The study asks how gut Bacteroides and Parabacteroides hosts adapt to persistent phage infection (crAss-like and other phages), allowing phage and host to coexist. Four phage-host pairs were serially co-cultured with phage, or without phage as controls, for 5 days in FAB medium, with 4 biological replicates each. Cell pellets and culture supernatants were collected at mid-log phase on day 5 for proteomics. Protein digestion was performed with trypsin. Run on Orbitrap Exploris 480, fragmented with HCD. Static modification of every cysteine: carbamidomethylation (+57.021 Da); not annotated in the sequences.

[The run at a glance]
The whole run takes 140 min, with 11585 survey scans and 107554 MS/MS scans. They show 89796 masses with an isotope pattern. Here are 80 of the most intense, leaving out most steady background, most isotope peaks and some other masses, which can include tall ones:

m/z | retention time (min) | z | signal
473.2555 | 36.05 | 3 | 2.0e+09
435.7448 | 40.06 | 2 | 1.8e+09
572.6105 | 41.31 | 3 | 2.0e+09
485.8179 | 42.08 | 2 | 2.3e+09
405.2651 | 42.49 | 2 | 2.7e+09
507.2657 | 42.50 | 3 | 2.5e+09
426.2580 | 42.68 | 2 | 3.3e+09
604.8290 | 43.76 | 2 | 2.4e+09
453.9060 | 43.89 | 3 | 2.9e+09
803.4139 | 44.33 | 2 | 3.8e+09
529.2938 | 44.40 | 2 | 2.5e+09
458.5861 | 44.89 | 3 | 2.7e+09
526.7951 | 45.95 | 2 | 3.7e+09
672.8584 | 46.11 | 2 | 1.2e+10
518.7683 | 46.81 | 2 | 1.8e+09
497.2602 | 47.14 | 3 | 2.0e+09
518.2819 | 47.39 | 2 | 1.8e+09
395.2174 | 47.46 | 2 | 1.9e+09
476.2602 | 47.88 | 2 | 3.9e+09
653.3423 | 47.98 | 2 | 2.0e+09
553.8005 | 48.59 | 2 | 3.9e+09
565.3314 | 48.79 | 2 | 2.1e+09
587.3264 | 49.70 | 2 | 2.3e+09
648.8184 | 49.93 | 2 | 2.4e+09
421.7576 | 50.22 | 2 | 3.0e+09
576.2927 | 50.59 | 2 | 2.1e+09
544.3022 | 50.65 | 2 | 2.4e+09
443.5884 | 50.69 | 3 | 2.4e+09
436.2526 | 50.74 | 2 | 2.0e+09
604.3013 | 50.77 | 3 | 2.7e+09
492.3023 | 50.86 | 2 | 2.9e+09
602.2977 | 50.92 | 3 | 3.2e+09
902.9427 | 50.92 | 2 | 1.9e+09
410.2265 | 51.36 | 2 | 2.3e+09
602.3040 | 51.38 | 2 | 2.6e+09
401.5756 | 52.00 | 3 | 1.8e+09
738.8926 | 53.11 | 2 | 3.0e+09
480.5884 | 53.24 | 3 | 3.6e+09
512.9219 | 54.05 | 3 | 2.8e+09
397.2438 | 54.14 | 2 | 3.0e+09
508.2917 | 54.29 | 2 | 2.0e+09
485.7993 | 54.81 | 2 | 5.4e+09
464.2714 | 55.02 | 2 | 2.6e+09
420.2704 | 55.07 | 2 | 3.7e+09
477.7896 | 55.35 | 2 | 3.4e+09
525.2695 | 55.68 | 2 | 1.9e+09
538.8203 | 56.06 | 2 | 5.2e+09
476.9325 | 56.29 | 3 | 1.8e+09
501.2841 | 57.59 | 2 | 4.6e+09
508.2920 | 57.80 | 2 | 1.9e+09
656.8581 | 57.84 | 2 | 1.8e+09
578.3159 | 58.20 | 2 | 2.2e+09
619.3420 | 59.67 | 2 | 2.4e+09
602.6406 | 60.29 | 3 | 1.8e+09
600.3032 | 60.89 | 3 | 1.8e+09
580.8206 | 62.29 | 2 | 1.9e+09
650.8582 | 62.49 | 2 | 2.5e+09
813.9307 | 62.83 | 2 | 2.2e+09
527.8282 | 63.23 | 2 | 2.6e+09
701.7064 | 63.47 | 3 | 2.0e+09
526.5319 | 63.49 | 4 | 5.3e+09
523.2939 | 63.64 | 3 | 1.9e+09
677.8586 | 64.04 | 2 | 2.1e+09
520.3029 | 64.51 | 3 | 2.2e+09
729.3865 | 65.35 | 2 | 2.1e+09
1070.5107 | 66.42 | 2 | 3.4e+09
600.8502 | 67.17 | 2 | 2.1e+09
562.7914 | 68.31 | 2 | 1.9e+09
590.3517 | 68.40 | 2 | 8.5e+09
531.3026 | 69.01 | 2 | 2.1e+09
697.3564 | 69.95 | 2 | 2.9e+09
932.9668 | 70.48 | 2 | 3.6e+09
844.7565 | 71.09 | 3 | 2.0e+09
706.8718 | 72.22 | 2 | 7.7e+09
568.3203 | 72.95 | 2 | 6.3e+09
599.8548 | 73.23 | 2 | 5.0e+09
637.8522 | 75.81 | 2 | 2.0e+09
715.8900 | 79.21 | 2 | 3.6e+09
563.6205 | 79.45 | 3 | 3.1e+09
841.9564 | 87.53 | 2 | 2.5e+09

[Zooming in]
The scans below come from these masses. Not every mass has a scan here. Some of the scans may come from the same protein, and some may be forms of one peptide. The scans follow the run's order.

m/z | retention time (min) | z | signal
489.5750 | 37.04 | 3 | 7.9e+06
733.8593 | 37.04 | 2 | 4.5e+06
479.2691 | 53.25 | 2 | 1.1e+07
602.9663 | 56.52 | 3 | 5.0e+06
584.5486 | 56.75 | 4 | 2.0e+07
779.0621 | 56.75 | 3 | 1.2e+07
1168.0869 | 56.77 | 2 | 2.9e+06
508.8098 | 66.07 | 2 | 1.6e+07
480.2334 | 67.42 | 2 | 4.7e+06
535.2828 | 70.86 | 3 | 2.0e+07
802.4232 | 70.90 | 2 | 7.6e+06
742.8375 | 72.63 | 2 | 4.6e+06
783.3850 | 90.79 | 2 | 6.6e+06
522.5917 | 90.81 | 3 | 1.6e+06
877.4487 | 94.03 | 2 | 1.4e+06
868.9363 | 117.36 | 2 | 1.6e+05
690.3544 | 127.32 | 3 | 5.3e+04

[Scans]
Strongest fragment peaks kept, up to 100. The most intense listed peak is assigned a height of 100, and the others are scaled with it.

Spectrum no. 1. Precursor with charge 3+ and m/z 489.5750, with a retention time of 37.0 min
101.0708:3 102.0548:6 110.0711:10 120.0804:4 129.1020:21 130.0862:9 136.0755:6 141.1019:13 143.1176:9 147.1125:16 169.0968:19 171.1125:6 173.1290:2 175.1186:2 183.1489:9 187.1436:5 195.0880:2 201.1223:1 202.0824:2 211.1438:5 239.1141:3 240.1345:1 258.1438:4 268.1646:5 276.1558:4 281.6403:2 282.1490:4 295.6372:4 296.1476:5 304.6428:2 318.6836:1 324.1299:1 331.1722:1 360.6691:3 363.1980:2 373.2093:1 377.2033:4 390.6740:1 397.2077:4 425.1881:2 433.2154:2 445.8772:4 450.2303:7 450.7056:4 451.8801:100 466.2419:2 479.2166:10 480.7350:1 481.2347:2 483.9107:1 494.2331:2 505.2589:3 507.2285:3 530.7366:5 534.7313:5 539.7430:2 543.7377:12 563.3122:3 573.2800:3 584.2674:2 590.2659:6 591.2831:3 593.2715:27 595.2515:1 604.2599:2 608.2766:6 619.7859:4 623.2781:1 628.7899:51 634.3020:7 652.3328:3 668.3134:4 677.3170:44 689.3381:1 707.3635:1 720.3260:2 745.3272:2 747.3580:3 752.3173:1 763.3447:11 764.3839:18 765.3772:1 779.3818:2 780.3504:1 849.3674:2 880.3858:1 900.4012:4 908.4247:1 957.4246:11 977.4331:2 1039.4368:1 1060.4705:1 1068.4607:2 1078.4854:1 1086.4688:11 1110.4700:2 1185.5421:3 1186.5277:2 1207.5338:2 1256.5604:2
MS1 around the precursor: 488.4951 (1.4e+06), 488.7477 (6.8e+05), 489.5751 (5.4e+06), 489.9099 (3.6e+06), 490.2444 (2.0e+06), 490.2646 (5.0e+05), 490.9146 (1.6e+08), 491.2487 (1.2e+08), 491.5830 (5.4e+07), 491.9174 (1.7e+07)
Candidate sequences:
1. LPAVEGHEEQTEK	99%
Protein: DUF3829 domain-containing protein (DWX27_17730, A0AAQ0LKL6, Bacteroides intestinalis)
Assigned peaks:
imm(Q)	101.0708
imm(E)	102.0548
imm(H)	110.0711
y1-18	129.1020
y1-17	130.0862
int PA-28	141.1019
int AV-28	143.1176
y1	147.1125
int PA	169.0968
int AV	171.1125
a2	183.1489
int GH	195.0880
b2	211.1438
y2-18	258.1438
int PAV	268.1646
y2	276.1558
int EGH	324.1299
y3	377.2033
int PAVE	397.2077
y7(2+)	450.7056
y12(3+)	451.8801
y8(2+)	479.2166
y4	505.2589
y9-18(2+)	534.7313
y9(2+)	543.7377
y10-18(2+)	584.2674
int PAVEGH	591.2831
y10(2+)	593.2715
y11-18(2+)	619.7859
y11(2+)	628.7899
y5	634.3020
y12-18(2+)	668.3134
y12(2+)	677.3170
y6	763.3447
y7	900.4012
y8	957.4246
y9-18	1068.4607
y9	1086.4688
y10	1185.5421

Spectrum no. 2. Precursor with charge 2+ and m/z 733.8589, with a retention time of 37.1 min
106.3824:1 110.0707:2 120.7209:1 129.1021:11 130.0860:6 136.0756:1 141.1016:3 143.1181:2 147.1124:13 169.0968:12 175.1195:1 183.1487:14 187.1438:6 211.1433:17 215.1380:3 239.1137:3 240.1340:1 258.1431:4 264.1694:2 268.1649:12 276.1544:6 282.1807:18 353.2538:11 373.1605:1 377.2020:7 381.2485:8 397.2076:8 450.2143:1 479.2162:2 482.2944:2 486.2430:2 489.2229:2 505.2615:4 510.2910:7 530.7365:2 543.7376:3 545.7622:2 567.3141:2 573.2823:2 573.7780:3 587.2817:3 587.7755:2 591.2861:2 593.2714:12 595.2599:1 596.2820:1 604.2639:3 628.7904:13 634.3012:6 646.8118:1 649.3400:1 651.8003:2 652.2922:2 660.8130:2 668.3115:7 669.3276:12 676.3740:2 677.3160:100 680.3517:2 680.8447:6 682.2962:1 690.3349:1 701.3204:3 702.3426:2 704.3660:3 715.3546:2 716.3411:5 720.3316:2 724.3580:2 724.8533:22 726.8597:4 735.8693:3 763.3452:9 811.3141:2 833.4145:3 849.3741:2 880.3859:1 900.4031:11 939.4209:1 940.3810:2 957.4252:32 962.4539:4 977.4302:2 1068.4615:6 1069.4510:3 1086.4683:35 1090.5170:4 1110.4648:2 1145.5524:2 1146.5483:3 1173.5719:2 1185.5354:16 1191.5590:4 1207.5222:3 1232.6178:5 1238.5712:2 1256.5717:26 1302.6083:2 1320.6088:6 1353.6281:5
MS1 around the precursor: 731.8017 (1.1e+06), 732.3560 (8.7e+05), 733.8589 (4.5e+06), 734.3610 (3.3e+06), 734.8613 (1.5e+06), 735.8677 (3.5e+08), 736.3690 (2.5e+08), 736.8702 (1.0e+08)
The same neutral mass as scan 1, in a different charge state and at about the same time. Recurring here: that scan's y8, y8(2+), y9, y9(2+), y10, y10(2+), y11(2+) and y12(2+).
Candidate sequences:
1. LPAVEGHEEQTEK	99%
Protein: DUF3829 domain-containing protein (DWX27_17730, A0AAQ0LKL6, Bacteroides intestinalis)
Assigned peaks:
imm(H)	110.0707
y1-18	129.1021
y1-17	130.0860
int PA-28	141.1016
y1	147.1124
int PA	169.0968
a2	183.1487
b2	211.1433
y2-18	258.1431
b3-18	264.1694
int PAV	268.1649
y2	276.1544
b3	282.1807
a4	353.2538
y3	377.2020
b4	381.2485
int PAVE	397.2076
y8(2+)	479.2162
a5	482.2944
y4	505.2615
b5	510.2910
y9(2+)	543.7376
b10(2+)	545.7622
b6	567.3141
b11-18(2+)	587.2817
b11-17(2+)	587.7755
int PAVEGH	591.2861
y10(2+)	593.2714
b11(2+)	596.2820
y11(2+)	628.7904
y5	634.3012
b12-18(2+)	651.8003
b12-17(2+)	652.2922
y12-18(2+)	668.3115
a7	676.3740
y12(2+)	677.3160
b7	704.3660
prec-18(2+)	724.8533
y6	763.3452
b8	833.4145
y7	900.4031
y8-18	939.4209
y8	957.4252
b9	962.4539
y9-18	1068.4615
y9	1086.4683
b10	1090.5170
y10	1185.5354
b11	1191.5590
y11-18	1238.5712
y11	1256.5717
b12	1320.6088
y12	1353.6281

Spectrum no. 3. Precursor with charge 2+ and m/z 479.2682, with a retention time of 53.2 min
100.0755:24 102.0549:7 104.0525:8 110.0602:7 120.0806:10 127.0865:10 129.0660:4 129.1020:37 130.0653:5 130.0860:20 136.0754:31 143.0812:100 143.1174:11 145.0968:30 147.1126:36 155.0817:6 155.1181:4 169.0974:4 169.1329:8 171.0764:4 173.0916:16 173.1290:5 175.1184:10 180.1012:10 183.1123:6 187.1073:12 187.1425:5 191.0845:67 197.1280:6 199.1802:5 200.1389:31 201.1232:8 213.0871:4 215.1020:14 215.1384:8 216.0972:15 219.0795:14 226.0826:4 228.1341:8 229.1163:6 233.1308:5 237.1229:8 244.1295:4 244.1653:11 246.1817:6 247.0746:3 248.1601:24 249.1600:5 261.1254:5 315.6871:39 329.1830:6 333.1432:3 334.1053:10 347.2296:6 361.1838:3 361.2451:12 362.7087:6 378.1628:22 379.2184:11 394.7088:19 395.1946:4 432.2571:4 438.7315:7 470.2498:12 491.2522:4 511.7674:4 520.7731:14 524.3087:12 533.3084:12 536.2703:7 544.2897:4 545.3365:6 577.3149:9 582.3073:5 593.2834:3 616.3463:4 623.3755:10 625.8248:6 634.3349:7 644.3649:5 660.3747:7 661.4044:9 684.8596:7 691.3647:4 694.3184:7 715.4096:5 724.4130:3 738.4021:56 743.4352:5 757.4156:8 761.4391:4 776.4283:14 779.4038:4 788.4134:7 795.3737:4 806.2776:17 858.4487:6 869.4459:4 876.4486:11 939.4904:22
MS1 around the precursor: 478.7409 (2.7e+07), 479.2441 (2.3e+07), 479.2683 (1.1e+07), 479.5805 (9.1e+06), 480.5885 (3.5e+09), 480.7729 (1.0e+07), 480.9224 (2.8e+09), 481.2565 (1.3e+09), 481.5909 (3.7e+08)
Candidate sequences:
1. VDVDATIPK	65%
Protein: DUF5723 domain-containing protein (BILFYP9_02646, A0A6N2VKB2, Bacteroides intestinalis), if the peptide is right
Assigned peaks:
y1-18	129.1020
y1-17	130.0860
y1	147.1126
a2	187.1073
b2	215.1020
y2	244.1653
y6	644.3649
y7	743.4352
y8	858.4487
Likely co-fragmented peptide: SMDVYITK (2+), giving b2 219.0795, y2 248.1601, b3 334.1053, y3 361.2451, y4 524.3087, y5 623.3755, y6 738.4021, y7 869.4459

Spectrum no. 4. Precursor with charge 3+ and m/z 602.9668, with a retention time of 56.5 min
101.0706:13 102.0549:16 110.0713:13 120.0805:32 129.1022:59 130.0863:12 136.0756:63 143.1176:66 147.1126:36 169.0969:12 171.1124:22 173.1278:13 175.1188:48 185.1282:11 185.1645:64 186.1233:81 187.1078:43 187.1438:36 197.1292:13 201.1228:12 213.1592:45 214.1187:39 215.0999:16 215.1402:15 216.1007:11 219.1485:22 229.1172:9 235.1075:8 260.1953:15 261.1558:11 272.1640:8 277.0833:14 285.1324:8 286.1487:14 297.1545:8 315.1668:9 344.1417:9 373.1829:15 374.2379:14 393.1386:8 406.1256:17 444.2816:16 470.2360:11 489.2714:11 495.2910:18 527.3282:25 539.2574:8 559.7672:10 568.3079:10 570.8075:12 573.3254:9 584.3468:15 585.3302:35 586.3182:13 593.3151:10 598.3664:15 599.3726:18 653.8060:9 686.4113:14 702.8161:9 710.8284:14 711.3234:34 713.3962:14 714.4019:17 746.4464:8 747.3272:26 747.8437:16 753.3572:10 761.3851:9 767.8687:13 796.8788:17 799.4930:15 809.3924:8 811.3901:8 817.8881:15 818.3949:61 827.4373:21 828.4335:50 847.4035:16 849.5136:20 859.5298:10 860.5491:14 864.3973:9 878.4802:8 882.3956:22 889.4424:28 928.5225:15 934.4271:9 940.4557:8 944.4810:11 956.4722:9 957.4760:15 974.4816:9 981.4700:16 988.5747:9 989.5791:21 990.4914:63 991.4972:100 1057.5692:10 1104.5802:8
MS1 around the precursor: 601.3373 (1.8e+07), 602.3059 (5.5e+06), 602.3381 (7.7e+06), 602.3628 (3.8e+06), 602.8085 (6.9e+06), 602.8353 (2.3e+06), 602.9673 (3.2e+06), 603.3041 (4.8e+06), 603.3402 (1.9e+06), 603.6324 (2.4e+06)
Candidate sequences: unknown

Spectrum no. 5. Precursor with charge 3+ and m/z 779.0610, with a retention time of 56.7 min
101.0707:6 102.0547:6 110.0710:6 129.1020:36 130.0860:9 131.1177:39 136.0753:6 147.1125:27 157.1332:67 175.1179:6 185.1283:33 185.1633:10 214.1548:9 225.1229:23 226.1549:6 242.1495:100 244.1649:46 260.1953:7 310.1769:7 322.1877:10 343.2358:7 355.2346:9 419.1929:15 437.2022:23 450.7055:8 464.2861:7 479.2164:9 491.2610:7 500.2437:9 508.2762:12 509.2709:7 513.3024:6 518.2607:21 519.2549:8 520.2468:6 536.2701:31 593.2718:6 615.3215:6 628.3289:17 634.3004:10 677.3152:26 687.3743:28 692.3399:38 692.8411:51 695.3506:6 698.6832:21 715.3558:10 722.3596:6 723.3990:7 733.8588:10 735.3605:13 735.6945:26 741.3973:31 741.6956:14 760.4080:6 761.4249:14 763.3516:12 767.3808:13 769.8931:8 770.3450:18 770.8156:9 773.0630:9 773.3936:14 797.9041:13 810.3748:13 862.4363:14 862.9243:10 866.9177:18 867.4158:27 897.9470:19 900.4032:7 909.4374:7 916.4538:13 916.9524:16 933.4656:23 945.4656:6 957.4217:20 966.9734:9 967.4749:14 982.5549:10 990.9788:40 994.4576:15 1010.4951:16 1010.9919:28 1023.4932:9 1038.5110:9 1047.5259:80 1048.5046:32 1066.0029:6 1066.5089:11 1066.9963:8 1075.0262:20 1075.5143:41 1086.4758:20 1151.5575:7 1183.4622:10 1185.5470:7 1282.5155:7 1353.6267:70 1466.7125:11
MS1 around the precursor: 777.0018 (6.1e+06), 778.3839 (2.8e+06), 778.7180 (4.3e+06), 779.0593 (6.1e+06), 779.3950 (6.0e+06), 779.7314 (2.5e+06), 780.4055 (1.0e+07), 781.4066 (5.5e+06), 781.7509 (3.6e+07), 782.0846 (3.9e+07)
Compared with scan 2, this peptide measures about 868.46 Da heavier. Shared peaks include that scan's y7, y8, y8(2+), y9, y10, y10(2+), y12 and y12(2+).
Candidate sequences:
1. LQLDAAEKLPAVEGHEEQTEK	99%
Protein: DUF3829 domain-containing protein (DWX27_17730, A0AAQ0LKL6, Bacteroides intestinalis)
Assigned peaks:
imm(Q)	101.0707
imm(E)	102.0547
imm(H)	110.0710
y1-18	129.1020
y1-17	130.0860
y1	147.1125
a2	214.1548
b2-17	225.1229
b2	242.1495
b3	355.2346
y7(2+)	450.7055
y8(2+)	479.2164
y10(2+)	593.2718
y5	634.3004
y12(2+)	677.3152
y19(3+)	698.6832
y13(2+)	733.8588
y6	763.3516
prec-18(3+)	773.0630
prec-17(3+)	773.3936
y14(2+)	797.9041
y15(2+)	862.4363
y16(2+)	897.9470
y7	900.4032
y17(2+)	933.4656
y8	957.4217
b9	982.5549
y18(2+)	990.9788
y19-18(2+)	1038.5110
y19(2+)	1047.5259
y9	1086.4758
y10	1185.5470
y12	1353.6267
y13	1466.7125

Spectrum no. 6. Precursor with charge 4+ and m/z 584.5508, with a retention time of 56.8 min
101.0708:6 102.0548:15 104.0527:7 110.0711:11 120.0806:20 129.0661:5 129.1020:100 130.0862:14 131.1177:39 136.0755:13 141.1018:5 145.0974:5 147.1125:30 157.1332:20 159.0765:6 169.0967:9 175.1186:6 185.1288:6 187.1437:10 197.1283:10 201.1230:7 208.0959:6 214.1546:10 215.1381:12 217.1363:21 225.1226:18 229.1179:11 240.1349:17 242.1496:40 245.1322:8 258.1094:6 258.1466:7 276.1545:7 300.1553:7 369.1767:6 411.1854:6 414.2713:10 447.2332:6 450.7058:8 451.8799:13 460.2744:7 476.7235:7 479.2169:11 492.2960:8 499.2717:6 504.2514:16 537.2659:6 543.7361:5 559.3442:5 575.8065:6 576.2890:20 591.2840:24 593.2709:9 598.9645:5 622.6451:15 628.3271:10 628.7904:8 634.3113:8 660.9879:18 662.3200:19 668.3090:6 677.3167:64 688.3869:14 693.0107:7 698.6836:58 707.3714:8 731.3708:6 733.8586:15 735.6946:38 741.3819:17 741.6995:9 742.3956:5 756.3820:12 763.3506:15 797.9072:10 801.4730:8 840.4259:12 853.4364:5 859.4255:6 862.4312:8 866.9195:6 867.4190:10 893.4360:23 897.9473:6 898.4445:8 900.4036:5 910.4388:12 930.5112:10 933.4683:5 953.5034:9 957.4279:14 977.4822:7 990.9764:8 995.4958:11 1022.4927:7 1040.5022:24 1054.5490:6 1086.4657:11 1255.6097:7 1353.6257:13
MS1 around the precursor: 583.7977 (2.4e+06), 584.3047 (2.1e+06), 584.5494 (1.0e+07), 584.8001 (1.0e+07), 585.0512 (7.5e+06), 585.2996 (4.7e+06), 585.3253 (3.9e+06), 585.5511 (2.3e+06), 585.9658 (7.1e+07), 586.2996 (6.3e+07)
The same neutral mass as scan 5, at another charge and at about the same time. Shared peaks include that scan's y12(2+), y13(2+), y14(2+), y15(2+), y16(2+), y17(2+), y18(2+) and y19(3+).
Candidate sequences:
1. LQLDAAEKLPAVEGHEEQTEK	99%
Protein: DUF3829 domain-containing protein (DWX27_17730, A0AAQ0LKL6, Bacteroides intestinalis)
Assigned peaks:
imm(Q)	101.0708
imm(E)	102.0548
imm(H)	110.0711
y1-18	129.1020
y1-17	130.0862
y1	147.1125
a2	214.1546
b2-17	225.1226
b2	242.1496
int DAA	258.1094
y2-18	258.1466
y2	276.1545
int LDA	300.1553
y7(2+)	450.7058
y12(3+)	451.8799
y8(2+)	479.2169
y9(2+)	543.7361
int PAVEGH	591.2840
y10(2+)	593.2709
y16(3+)	598.9645
y17(3+)	622.6451
y11(2+)	628.7904
y18(3+)	660.9879
y12-18(2+)	668.3090
y12(2+)	677.3167
y19(3+)	698.6836
y13(2+)	733.8586
b7	741.3819
y6	763.3506
y14(2+)	797.9072
y15(2+)	862.4312
y16(2+)	897.9473
y16(2+) M+1	898.4445
y7	900.4036
y17(2+)	933.4683
y8	957.4279
y18(2+)	990.9764
y9	1086.4657
y12	1353.6257

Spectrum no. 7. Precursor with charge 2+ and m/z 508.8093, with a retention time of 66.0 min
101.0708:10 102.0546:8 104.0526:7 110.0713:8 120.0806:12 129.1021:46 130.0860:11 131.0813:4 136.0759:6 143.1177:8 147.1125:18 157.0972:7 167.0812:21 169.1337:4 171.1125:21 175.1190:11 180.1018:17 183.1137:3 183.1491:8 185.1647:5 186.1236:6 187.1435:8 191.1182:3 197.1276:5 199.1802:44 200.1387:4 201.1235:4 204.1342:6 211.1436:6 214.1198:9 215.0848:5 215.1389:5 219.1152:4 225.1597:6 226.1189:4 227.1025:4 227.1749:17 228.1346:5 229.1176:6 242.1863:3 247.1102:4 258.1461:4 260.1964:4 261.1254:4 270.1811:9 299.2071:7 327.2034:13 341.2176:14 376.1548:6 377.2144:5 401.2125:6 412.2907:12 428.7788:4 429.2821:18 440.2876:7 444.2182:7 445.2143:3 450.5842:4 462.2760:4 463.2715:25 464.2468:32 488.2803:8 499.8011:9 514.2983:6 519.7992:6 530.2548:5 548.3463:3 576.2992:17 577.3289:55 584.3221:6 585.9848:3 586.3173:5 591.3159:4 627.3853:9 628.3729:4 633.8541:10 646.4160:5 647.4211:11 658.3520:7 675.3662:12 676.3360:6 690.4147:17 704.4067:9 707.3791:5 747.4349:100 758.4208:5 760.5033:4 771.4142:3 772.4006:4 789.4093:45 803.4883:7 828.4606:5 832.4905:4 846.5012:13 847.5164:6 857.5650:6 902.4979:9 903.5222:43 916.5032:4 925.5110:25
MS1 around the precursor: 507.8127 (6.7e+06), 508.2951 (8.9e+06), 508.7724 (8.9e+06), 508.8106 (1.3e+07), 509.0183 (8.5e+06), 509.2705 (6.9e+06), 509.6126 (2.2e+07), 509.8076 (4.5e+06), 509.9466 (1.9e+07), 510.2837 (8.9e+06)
Candidate sequences:
1. LGVGLLSTTR	99%
Protein: DUF5723 domain-containing protein (BILFYP9_02646, A0A6N2VKB2, Bacteroides intestinalis)
Assigned peaks:
a2	143.1177
b2	171.1125
y1	175.1190
int GVG	214.1198
a3	242.1863
b3	270.1811
a4	299.2071
b4	327.2034
y3	377.2144
a5	412.2907
b5	440.2876
y4	464.2468
prec-18(2+)	499.8011
y5	577.3289
y6	690.4147
y7	747.4349
y8	846.5012
y9	903.5222
Likely co-fragmented peptide: IINVLGSDGK (2+), giving y1 147.1125, y2 204.1342, b2 227.1749, b3 341.2176, y6 576.2992, y7 675.3662, y8 789.4093, y9 902.4979

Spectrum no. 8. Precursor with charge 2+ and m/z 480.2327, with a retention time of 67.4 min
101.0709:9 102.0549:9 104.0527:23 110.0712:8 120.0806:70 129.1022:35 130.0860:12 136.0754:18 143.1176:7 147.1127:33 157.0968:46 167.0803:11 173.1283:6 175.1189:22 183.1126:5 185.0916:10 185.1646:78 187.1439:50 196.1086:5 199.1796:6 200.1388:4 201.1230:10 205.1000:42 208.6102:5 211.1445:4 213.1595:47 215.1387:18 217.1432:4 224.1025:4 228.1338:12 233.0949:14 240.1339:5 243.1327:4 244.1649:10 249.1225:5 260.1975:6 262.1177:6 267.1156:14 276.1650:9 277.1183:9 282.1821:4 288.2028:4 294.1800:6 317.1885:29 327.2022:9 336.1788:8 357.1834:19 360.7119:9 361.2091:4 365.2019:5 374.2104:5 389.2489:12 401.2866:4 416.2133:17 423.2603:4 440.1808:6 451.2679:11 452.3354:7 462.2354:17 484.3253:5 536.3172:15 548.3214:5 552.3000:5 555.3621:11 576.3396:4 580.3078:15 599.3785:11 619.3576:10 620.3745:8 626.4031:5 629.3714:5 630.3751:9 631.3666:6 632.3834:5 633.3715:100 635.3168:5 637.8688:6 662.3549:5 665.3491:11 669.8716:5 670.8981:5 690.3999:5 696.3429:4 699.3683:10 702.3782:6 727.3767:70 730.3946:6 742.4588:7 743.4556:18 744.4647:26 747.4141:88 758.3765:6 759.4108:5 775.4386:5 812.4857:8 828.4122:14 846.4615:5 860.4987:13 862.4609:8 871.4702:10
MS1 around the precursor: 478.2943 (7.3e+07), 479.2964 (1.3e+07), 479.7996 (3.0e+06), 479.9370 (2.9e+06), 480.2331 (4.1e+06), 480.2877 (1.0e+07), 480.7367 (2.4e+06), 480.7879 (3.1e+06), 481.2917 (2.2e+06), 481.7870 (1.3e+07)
Candidate sequences:
1. TMFEYLR	90%
Protein: DUF5723 domain-containing protein (BILFYP9_02646, A0A6N2VKB2, Bacteroides intestinalis)
Assigned peaks:
imm(E)	102.0549
imm(M)	104.0527
imm(F)	120.0806
imm(Y)	136.0754
y1	175.1189
a2	205.1000
b2	233.0949
y2	288.2028
y3	451.2679
y4	580.3078
y5	727.3767
Likely co-fragmented peptide: VLNPFITR (2+), giving b2 213.1595, y2 276.1650, b3 327.2022, y3 389.2489, y4 536.3172, y5 633.3715, y6 747.4141, y7 860.4987

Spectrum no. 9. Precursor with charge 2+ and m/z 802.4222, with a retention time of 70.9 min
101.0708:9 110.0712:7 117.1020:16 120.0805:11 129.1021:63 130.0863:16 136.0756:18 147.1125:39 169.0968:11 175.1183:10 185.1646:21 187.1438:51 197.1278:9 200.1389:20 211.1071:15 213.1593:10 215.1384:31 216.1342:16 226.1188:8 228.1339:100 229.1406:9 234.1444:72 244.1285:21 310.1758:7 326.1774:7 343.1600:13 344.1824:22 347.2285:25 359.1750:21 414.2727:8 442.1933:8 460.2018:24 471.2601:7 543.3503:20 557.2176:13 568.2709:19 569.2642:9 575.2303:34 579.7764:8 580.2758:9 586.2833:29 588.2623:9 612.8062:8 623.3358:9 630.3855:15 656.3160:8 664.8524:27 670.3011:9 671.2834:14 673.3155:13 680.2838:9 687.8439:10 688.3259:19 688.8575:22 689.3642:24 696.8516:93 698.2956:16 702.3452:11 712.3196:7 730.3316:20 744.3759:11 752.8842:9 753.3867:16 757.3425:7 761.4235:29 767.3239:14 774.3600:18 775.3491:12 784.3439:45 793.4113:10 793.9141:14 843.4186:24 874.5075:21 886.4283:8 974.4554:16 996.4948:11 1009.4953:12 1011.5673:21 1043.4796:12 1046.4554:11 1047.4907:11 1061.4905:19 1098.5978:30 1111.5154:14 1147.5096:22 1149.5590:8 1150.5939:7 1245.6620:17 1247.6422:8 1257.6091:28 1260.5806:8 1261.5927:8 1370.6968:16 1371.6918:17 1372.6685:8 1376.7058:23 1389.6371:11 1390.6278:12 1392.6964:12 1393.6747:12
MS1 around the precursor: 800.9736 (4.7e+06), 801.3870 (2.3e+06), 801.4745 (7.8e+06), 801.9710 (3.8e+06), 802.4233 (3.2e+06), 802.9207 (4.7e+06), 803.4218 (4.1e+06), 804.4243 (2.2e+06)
Candidate sequences:
1. VQMFSHIMSPVISK	99%
Protein: DUF3829 domain-containing protein (DWX27_17730, A0AAQ0LKL6, Bacteroides intestinalis)
Assigned peaks:
imm(Q)	101.0708
imm(H)	110.0712
imm(F)	120.0805
y1-18	129.1021
y1-17	130.0863
y1	147.1125
int VI-28	185.1646
int PV	197.1278
a2	200.1389
b2-17	211.1071
int VI	213.1593
y2-18	216.1342
b2	228.1339
y2	234.1444
y3	347.2285
b3	359.1750
y5	543.3503
b10(2+)	579.7764
b10(2+) M+1	580.2758
y11(2+)	623.3358
y6	630.3855
y12(2+)	688.8575
y12(2+) M+1	689.3642
b6-18	712.3196
b6	730.3316
y13-17(2+)	744.3759
y13(2+)	752.8842
y13(2+) M+1	753.3867
y7	761.4235
prec-18(2+)	793.4113
prec-17(2+)	793.9141
b7	843.4186
y8	874.5075
b8	974.4554
y9	1011.5673
b9-18	1043.4796
b9	1061.4905
y10	1098.5978
y11	1245.6620
b11	1257.6091
b12	1370.6968
b12 M+1	1371.6918
y12	1376.7058
Likely co-fragmented peptide: TIEITCGQIYDYK (2+), giving b2 215.1384, y2 310.1758, b3 344.1824, y4 588.2623, y7 886.4283, y8 1046.4554, y9 1147.5096, y11 1389.6371

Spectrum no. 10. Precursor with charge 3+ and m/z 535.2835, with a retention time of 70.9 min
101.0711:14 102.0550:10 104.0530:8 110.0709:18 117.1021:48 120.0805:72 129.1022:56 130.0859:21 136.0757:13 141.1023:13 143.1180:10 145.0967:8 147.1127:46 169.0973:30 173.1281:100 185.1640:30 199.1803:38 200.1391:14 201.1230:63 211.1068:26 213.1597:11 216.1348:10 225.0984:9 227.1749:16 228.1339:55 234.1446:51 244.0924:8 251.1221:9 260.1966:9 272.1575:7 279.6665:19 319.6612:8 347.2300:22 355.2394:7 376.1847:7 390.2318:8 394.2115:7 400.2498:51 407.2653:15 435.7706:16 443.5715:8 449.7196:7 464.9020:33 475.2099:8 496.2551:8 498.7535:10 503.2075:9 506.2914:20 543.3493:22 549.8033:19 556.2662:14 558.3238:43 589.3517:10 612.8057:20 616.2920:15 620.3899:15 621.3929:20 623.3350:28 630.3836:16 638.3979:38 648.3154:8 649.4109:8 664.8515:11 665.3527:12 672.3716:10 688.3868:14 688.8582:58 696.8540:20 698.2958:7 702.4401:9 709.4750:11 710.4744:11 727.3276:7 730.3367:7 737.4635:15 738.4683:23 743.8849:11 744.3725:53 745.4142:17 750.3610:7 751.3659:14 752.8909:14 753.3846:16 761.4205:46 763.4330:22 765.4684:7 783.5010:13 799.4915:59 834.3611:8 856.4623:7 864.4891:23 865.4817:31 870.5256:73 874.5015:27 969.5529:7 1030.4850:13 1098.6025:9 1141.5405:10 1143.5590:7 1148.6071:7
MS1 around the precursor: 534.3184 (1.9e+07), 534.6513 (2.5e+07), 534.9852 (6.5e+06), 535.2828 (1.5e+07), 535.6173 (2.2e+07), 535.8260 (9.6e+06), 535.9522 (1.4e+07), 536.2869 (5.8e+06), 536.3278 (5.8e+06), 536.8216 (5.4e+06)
Same neutral mass as scan 9, at another charge and at about the same time. The peaks in common include that scan's y5, y6, y7, y8, y10, y11(2+), y12(2+) and y13(2+).
Candidate sequences:
1. VQMFSHIMSPVISK	99%
Protein: DUF3829 domain-containing protein (DWX27_17730, A0AAQ0LKL6, Bacteroides intestinalis)
Assigned peaks:
imm(Q)	101.0711
imm(M)	104.0530
imm(H)	110.0709
imm(F)	120.0805
y1-18	129.1022
y1-17	130.0859
y1	147.1127
a2	200.1391
b2-17	211.1068
y2-18	216.1348
b2	228.1339
y2	234.1446
y3	347.2300
int MFSH	503.2075
y9(2+)	506.2914
y5	543.3493
y10(2+)	549.8033
y11(2+)	623.3350
y6	630.3836
y12(2+)	688.8582
b6	730.3367
y13-18(2+)	743.8849
y13-17(2+)	744.3725
y13(2+)	752.8909
y7	761.4205
y8	874.5015
y10	1098.6025
Likely co-fragmented peptide: ILRPASVTDQIFIK (3+), giving b2 227.1749, y2 260.1966, y3 407.2653, b6 638.3979, b7 737.4635, y6 763.4330, y7 864.4891

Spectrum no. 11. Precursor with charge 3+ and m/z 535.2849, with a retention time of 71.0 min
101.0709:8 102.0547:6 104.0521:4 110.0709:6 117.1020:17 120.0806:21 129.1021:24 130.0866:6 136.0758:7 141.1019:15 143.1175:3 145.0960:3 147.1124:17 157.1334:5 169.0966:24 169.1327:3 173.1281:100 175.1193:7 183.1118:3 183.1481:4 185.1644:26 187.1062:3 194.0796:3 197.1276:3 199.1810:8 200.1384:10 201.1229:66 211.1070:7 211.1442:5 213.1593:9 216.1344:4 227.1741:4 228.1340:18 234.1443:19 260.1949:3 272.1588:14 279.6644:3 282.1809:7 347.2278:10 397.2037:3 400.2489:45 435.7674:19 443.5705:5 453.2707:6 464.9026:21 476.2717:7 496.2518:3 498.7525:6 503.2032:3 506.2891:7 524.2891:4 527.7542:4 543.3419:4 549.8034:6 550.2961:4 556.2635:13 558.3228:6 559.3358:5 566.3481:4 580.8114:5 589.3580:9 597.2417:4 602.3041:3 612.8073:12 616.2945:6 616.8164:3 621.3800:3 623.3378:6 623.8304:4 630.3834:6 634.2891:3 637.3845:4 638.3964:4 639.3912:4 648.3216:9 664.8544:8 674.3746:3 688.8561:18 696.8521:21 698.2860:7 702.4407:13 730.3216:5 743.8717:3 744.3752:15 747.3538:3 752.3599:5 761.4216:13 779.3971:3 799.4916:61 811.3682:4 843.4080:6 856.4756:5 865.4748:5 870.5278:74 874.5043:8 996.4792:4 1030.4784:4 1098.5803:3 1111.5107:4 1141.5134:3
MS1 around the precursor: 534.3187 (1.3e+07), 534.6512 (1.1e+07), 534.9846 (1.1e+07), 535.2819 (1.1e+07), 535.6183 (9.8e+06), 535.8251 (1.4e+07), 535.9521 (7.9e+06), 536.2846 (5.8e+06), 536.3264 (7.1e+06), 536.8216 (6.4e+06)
The same neutral mass as scan 9, at another charge and at about the same time. The peaks in common include scan 9's y3, y5, y6, y7, y8, y10, y11(2+) and y12(2+).
Candidate sequences:
1. VQMFSHIMSPVISK	99%
Protein: DUF3829 domain-containing protein (DWX27_17730, A0AAQ0LKL6, Bacteroides intestinalis)
Assigned peaks:
imm(Q)	101.0709
imm(M)	104.0521
imm(H)	110.0709
imm(F)	120.0806
y1-18	129.1021
y1-17	130.0866
y1	147.1124
a2	200.1384
b2-17	211.1070
y2-18	216.1344
b2	228.1340
y2	234.1443
y3	347.2278
int MFSH	503.2032
y9(2+)	506.2891
y5	543.3419
y10(2+)	549.8034
y11(2+)	623.3378
y6	630.3834
y12(2+)	688.8561
b6	730.3216
y13-18(2+)	743.8717
y13-17(2+)	744.3752
y7	761.4216
b7	843.4080
y8	874.5043
y10	1098.5803
b10-17	1141.5134
Likely co-fragmented peptide: TVAPLIELSK (2+), giving b2 201.1229, b3 272.1588, y4 476.2717, y5 589.3580, y6 702.4407, y7 799.4916, y8 870.5278

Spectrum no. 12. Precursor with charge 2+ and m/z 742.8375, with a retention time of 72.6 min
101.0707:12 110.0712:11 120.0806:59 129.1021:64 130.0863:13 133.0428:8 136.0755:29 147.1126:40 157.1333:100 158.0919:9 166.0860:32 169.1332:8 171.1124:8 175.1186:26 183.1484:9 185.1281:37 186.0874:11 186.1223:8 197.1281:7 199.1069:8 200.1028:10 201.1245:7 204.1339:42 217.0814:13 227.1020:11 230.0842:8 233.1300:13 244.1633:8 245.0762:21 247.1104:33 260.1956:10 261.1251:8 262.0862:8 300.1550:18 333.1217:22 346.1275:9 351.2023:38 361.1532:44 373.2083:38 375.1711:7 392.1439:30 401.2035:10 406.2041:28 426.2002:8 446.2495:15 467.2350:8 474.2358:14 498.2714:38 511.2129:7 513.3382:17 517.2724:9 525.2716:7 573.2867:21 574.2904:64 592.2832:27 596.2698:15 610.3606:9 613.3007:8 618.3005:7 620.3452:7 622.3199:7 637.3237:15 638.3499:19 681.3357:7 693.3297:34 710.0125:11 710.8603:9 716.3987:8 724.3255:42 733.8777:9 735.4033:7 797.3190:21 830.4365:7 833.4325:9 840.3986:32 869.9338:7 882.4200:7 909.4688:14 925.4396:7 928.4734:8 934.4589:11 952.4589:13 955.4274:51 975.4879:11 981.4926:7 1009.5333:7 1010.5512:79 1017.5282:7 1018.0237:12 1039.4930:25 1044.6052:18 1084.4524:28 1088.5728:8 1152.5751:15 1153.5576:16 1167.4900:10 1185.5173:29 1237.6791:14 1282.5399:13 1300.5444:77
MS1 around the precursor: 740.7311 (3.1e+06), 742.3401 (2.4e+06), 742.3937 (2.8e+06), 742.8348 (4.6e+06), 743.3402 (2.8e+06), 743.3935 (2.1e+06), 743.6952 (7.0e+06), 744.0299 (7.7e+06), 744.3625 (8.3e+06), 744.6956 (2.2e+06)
Candidate sequences:
1. AIDTEDFTWGSSR	99%
Protein: DUF5723 domain-containing protein (BILFYP9_02646, A0A6N2VKB2, Bacteroides intestinalis)
Assigned peaks:
imm(F)	120.0806
a2	157.1333
y1-17	158.0919
y1	175.1186
b2	185.1281
b3	300.1550
int EDF	392.1439
b4	401.2035
y4	406.2041
y5	592.2832
y6	693.3297
y7	840.3986
y8	955.4274
y10	1185.5173
y11-18	1282.5399
y11	1300.5444
Likely co-fragmented peptide: VM[Oxidation]NLPEGIAGIPEK (2+), giving y1 147.1126, b2 247.1104, b3 361.1532, y3 373.2083, b4 474.2358, y10 1010.5512, y12 1237.6791

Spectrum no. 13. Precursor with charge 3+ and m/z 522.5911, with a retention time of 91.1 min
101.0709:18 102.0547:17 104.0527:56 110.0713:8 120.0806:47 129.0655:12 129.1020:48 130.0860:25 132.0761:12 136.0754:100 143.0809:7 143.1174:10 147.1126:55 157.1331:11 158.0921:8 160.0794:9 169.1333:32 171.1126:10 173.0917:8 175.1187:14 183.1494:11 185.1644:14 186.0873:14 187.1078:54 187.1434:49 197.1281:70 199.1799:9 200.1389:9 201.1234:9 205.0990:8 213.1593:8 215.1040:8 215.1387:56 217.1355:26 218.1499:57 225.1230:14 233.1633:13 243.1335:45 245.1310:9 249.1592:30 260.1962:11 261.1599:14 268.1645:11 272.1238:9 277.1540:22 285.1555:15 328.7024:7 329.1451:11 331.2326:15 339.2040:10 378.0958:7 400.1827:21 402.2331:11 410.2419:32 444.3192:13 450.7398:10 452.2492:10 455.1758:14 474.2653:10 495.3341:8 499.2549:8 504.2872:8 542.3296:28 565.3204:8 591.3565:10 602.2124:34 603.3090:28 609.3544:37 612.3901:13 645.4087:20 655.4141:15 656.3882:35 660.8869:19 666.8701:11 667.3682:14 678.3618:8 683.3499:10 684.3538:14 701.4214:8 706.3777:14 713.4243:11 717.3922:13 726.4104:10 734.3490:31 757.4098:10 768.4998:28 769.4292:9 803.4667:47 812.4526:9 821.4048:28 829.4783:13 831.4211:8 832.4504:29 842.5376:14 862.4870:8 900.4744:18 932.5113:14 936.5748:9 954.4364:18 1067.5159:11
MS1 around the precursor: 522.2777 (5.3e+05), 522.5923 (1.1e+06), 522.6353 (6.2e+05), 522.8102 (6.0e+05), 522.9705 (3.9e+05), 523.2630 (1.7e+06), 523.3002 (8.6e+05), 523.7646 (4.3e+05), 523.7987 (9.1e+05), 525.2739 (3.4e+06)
Candidate sequences:
1. DVNAVLGYMEQQAK	99%
Protein: DUF3829 domain-containing protein (DWX27_17730, A0AAQ0LKL6, Bacteroides intestinalis)
Assigned peaks:
imm(Q)	101.0709
imm(E)	102.0547
imm(M)	104.0527
y1-18	129.1020
y1-17	130.0860
imm(Y)	136.0754
y1	147.1126
a2	187.1078
y2-18	200.1389
y2-17	201.1234
b2	215.1040
y2	218.1499
int VNA	285.1555
b3	329.1451
b4	400.1827
y4	474.2653
b5	499.2549
y5	603.3090
y6	734.3490
y8	954.4364
y9	1067.5159

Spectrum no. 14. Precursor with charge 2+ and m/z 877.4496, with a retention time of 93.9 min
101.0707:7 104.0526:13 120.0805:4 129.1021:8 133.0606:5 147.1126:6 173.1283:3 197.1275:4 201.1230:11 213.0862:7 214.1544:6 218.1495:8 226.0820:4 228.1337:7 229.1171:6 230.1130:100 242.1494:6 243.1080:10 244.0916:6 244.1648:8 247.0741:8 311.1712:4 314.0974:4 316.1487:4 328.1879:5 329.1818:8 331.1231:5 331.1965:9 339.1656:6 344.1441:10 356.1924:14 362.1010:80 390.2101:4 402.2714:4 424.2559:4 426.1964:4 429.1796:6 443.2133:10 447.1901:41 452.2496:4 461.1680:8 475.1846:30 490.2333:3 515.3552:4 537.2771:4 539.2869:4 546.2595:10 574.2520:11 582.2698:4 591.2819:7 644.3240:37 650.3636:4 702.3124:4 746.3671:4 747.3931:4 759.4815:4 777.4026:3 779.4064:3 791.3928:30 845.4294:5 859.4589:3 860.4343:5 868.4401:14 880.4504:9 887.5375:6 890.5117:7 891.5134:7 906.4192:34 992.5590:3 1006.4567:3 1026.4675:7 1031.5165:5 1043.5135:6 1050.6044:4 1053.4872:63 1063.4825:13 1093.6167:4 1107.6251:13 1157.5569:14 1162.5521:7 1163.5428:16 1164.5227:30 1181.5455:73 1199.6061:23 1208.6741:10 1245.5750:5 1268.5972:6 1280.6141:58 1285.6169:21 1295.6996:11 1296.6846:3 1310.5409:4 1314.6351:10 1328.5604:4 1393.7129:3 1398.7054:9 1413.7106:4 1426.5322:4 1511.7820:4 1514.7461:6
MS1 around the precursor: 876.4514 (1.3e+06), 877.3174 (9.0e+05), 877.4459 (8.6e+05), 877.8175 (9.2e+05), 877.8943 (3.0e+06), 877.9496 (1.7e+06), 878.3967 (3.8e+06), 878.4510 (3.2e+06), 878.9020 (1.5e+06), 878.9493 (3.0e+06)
Candidate sequences:
1. QNLIQNYTELFQSR	90%
Protein: DUF3829 domain-containing protein (DWX27_17730, A0AAQ0LKL6, Bacteroides intestinalis)
Assigned peaks:
a1	101.0707
imm(F)	120.0805
b2-17	226.0820
b2	243.1080
b3-17	339.1656
b3	356.1924
y3	390.2101
b4-17	452.2496
y4	537.2771
y5	650.3636
y12-18(2+)	747.3931
y6	779.4064
prec-18(2+)	868.4401
y7	880.4504
y8	1043.5135
y9	1157.5569
b10-18	1199.6061
y10-17	1268.5972
y10	1285.6169
y11	1398.7054
y12	1511.7820
Likely co-fragmented peptide: MDDIVQFDFPTDSPK (2+), giving y1 147.1126, y2 244.1648, b2 247.0741, y3 331.1965, b3 362.1010, b4 475.1846, b5 574.2520, y6 644.3240, b6 702.3124, y7 791.3928, y8 906.4192, y9 1053.4872, y10 1181.5455, y11 1280.6141

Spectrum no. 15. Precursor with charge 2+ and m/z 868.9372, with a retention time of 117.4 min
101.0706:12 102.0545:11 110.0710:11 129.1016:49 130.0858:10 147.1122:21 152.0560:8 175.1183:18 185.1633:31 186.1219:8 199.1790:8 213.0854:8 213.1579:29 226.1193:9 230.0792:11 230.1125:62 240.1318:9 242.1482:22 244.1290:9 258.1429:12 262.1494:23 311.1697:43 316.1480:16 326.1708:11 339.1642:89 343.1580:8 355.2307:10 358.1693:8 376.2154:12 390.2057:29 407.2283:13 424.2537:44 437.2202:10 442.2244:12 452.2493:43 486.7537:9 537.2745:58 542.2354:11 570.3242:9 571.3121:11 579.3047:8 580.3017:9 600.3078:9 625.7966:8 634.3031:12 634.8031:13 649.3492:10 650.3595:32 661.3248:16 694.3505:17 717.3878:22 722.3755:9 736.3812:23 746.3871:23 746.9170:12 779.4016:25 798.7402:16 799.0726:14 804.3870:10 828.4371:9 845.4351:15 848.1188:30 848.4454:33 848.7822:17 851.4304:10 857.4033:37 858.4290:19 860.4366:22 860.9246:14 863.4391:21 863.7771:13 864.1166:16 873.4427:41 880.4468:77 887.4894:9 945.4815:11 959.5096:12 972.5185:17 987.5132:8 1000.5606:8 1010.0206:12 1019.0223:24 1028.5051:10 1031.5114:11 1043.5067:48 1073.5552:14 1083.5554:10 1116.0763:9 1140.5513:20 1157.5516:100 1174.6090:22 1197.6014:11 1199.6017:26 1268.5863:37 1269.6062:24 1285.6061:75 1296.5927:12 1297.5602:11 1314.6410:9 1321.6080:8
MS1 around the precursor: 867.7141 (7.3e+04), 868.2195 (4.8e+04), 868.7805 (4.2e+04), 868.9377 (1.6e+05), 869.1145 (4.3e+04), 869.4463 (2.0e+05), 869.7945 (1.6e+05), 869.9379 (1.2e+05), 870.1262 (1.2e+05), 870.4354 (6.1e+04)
Relative to scan 14, this peptide measures about 17.02 Da lighter. The peaks in common include that scan's y3, y4, y5, y6, y7, y8, y9 and y10. Moved by the same mass: scan 14's b3 to 339.1642.
Candidate sequences:
1. [Gln->pyro-Glu]-QNLIQNYTELFQSR	99%
Protein: DUF3829 domain-containing protein (DWX27_17730, A0AAQ0LKL6, Bacteroides intestinalis)
Assigned peaks:
imm(Q)	101.0706
imm(E)	102.0545
y1	175.1183
int IQ	242.1482
y2	262.1494
a3	311.1697
b3	339.1642
int LIQ	355.2307
y3	390.2057
a4	424.2537
b4	452.2493
y4	537.2745
b5	580.3017
y10-18(2+)	634.3031
y10-17(2+)	634.8031
y5	650.3595
b6	694.3505
y6	779.4016
b7	857.4033
y7	880.4468
y8	1043.5067
y9	1157.5516
y10-17	1268.5863
y10	1285.6061
Likely co-fragmented peptide: VLNDKFGILDGLM[Oxidation]TTVHSTTATQK (3+), giving y1 147.1122, b2 213.1579, y3 376.2154, b4 442.2244, b5 570.3242, y6 649.3492, b6 717.3878, y7 736.3812, y8 873.4427, b8 887.4894, y10 1073.5552

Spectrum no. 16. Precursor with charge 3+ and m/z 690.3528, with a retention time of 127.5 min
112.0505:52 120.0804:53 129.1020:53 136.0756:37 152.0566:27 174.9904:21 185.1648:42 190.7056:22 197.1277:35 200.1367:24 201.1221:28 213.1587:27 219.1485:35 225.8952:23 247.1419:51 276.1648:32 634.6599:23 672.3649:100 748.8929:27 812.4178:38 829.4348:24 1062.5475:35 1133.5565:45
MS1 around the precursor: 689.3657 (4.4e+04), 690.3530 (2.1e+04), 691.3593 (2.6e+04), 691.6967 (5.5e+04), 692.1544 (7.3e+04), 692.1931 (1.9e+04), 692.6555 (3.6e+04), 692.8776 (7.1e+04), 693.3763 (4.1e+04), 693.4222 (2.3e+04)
Candidate sequences: unknown

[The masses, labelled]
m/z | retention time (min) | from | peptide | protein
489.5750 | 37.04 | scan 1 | LPAVEGHEEQTEK | DUF3829 domain-containing protein (A0AAQ0LKL6)
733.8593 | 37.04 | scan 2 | LPAVEGHEEQTEK | DUF3829 domain-containing protein (A0AAQ0LKL6)
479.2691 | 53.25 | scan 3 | VDVDATIPK (uncertain) | DUF5723 domain-containing protein (A0A6N2VKB2), if the peptide is right
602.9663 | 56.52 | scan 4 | unassigned | -
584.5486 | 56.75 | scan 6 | LQLDAAEKLPAVEGHEEQTEK | DUF3829 domain-containing protein (A0AAQ0LKL6)
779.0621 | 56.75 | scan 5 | LQLDAAEKLPAVEGHEEQTEK | DUF3829 domain-containing protein (A0AAQ0LKL6)
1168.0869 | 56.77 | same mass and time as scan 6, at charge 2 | LQLDAAEKLPAVEGHEEQTEK | DUF3829 domain-containing protein (A0AAQ0LKL6)
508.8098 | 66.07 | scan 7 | LGVGLLSTTR | DUF5723 domain-containing protein (A0A6N2VKB2)
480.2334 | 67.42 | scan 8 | TMFEYLR | DUF5723 domain-containing protein (A0A6N2VKB2)
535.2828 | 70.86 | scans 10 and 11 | VQMFSHIMSPVISK | DUF3829 domain-containing protein (A0AAQ0LKL6)
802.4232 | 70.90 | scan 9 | VQMFSHIMSPVISK | DUF3829 domain-containing protein (A0AAQ0LKL6)
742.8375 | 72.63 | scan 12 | AIDTEDFTWGSSR | DUF5723 domain-containing protein (A0A6N2VKB2)
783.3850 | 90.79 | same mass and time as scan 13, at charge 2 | DVNAVLGYMEQQAK | DUF3829 domain-containing protein (A0AAQ0LKL6)
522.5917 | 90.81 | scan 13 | DVNAVLGYMEQQAK | DUF3829 domain-containing protein (A0AAQ0LKL6)
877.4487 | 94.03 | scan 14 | QNLIQNYTELFQSR | DUF3829 domain-containing protein (A0AAQ0LKL6)
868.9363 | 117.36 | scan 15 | [Gln->pyro-Glu]-QNLIQNYTELFQSR | DUF3829 domain-containing protein (A0AAQ0LKL6)
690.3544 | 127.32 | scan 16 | unassigned | -

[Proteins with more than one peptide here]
- Scans 1, 2, 5, 6, 9, 10, 11, 13, 14 and 15: 5 peptides of DUF3829 domain-containing protein (DWX27_17730, A0AAQ0LKL6, Bacteroides intestinalis). These scans cover residues 60-87, 106-119 and 224-244 of its 284 residues.
- Scans 7, 8 and 12: 3 peptides of DUF5723 domain-containing protein (BILFYP9_02646, A0A6N2VKB2, Bacteroides intestinalis). These scans cover residues 135-154 and 349-358 of its 435 residues. Scan 3 may belong here too.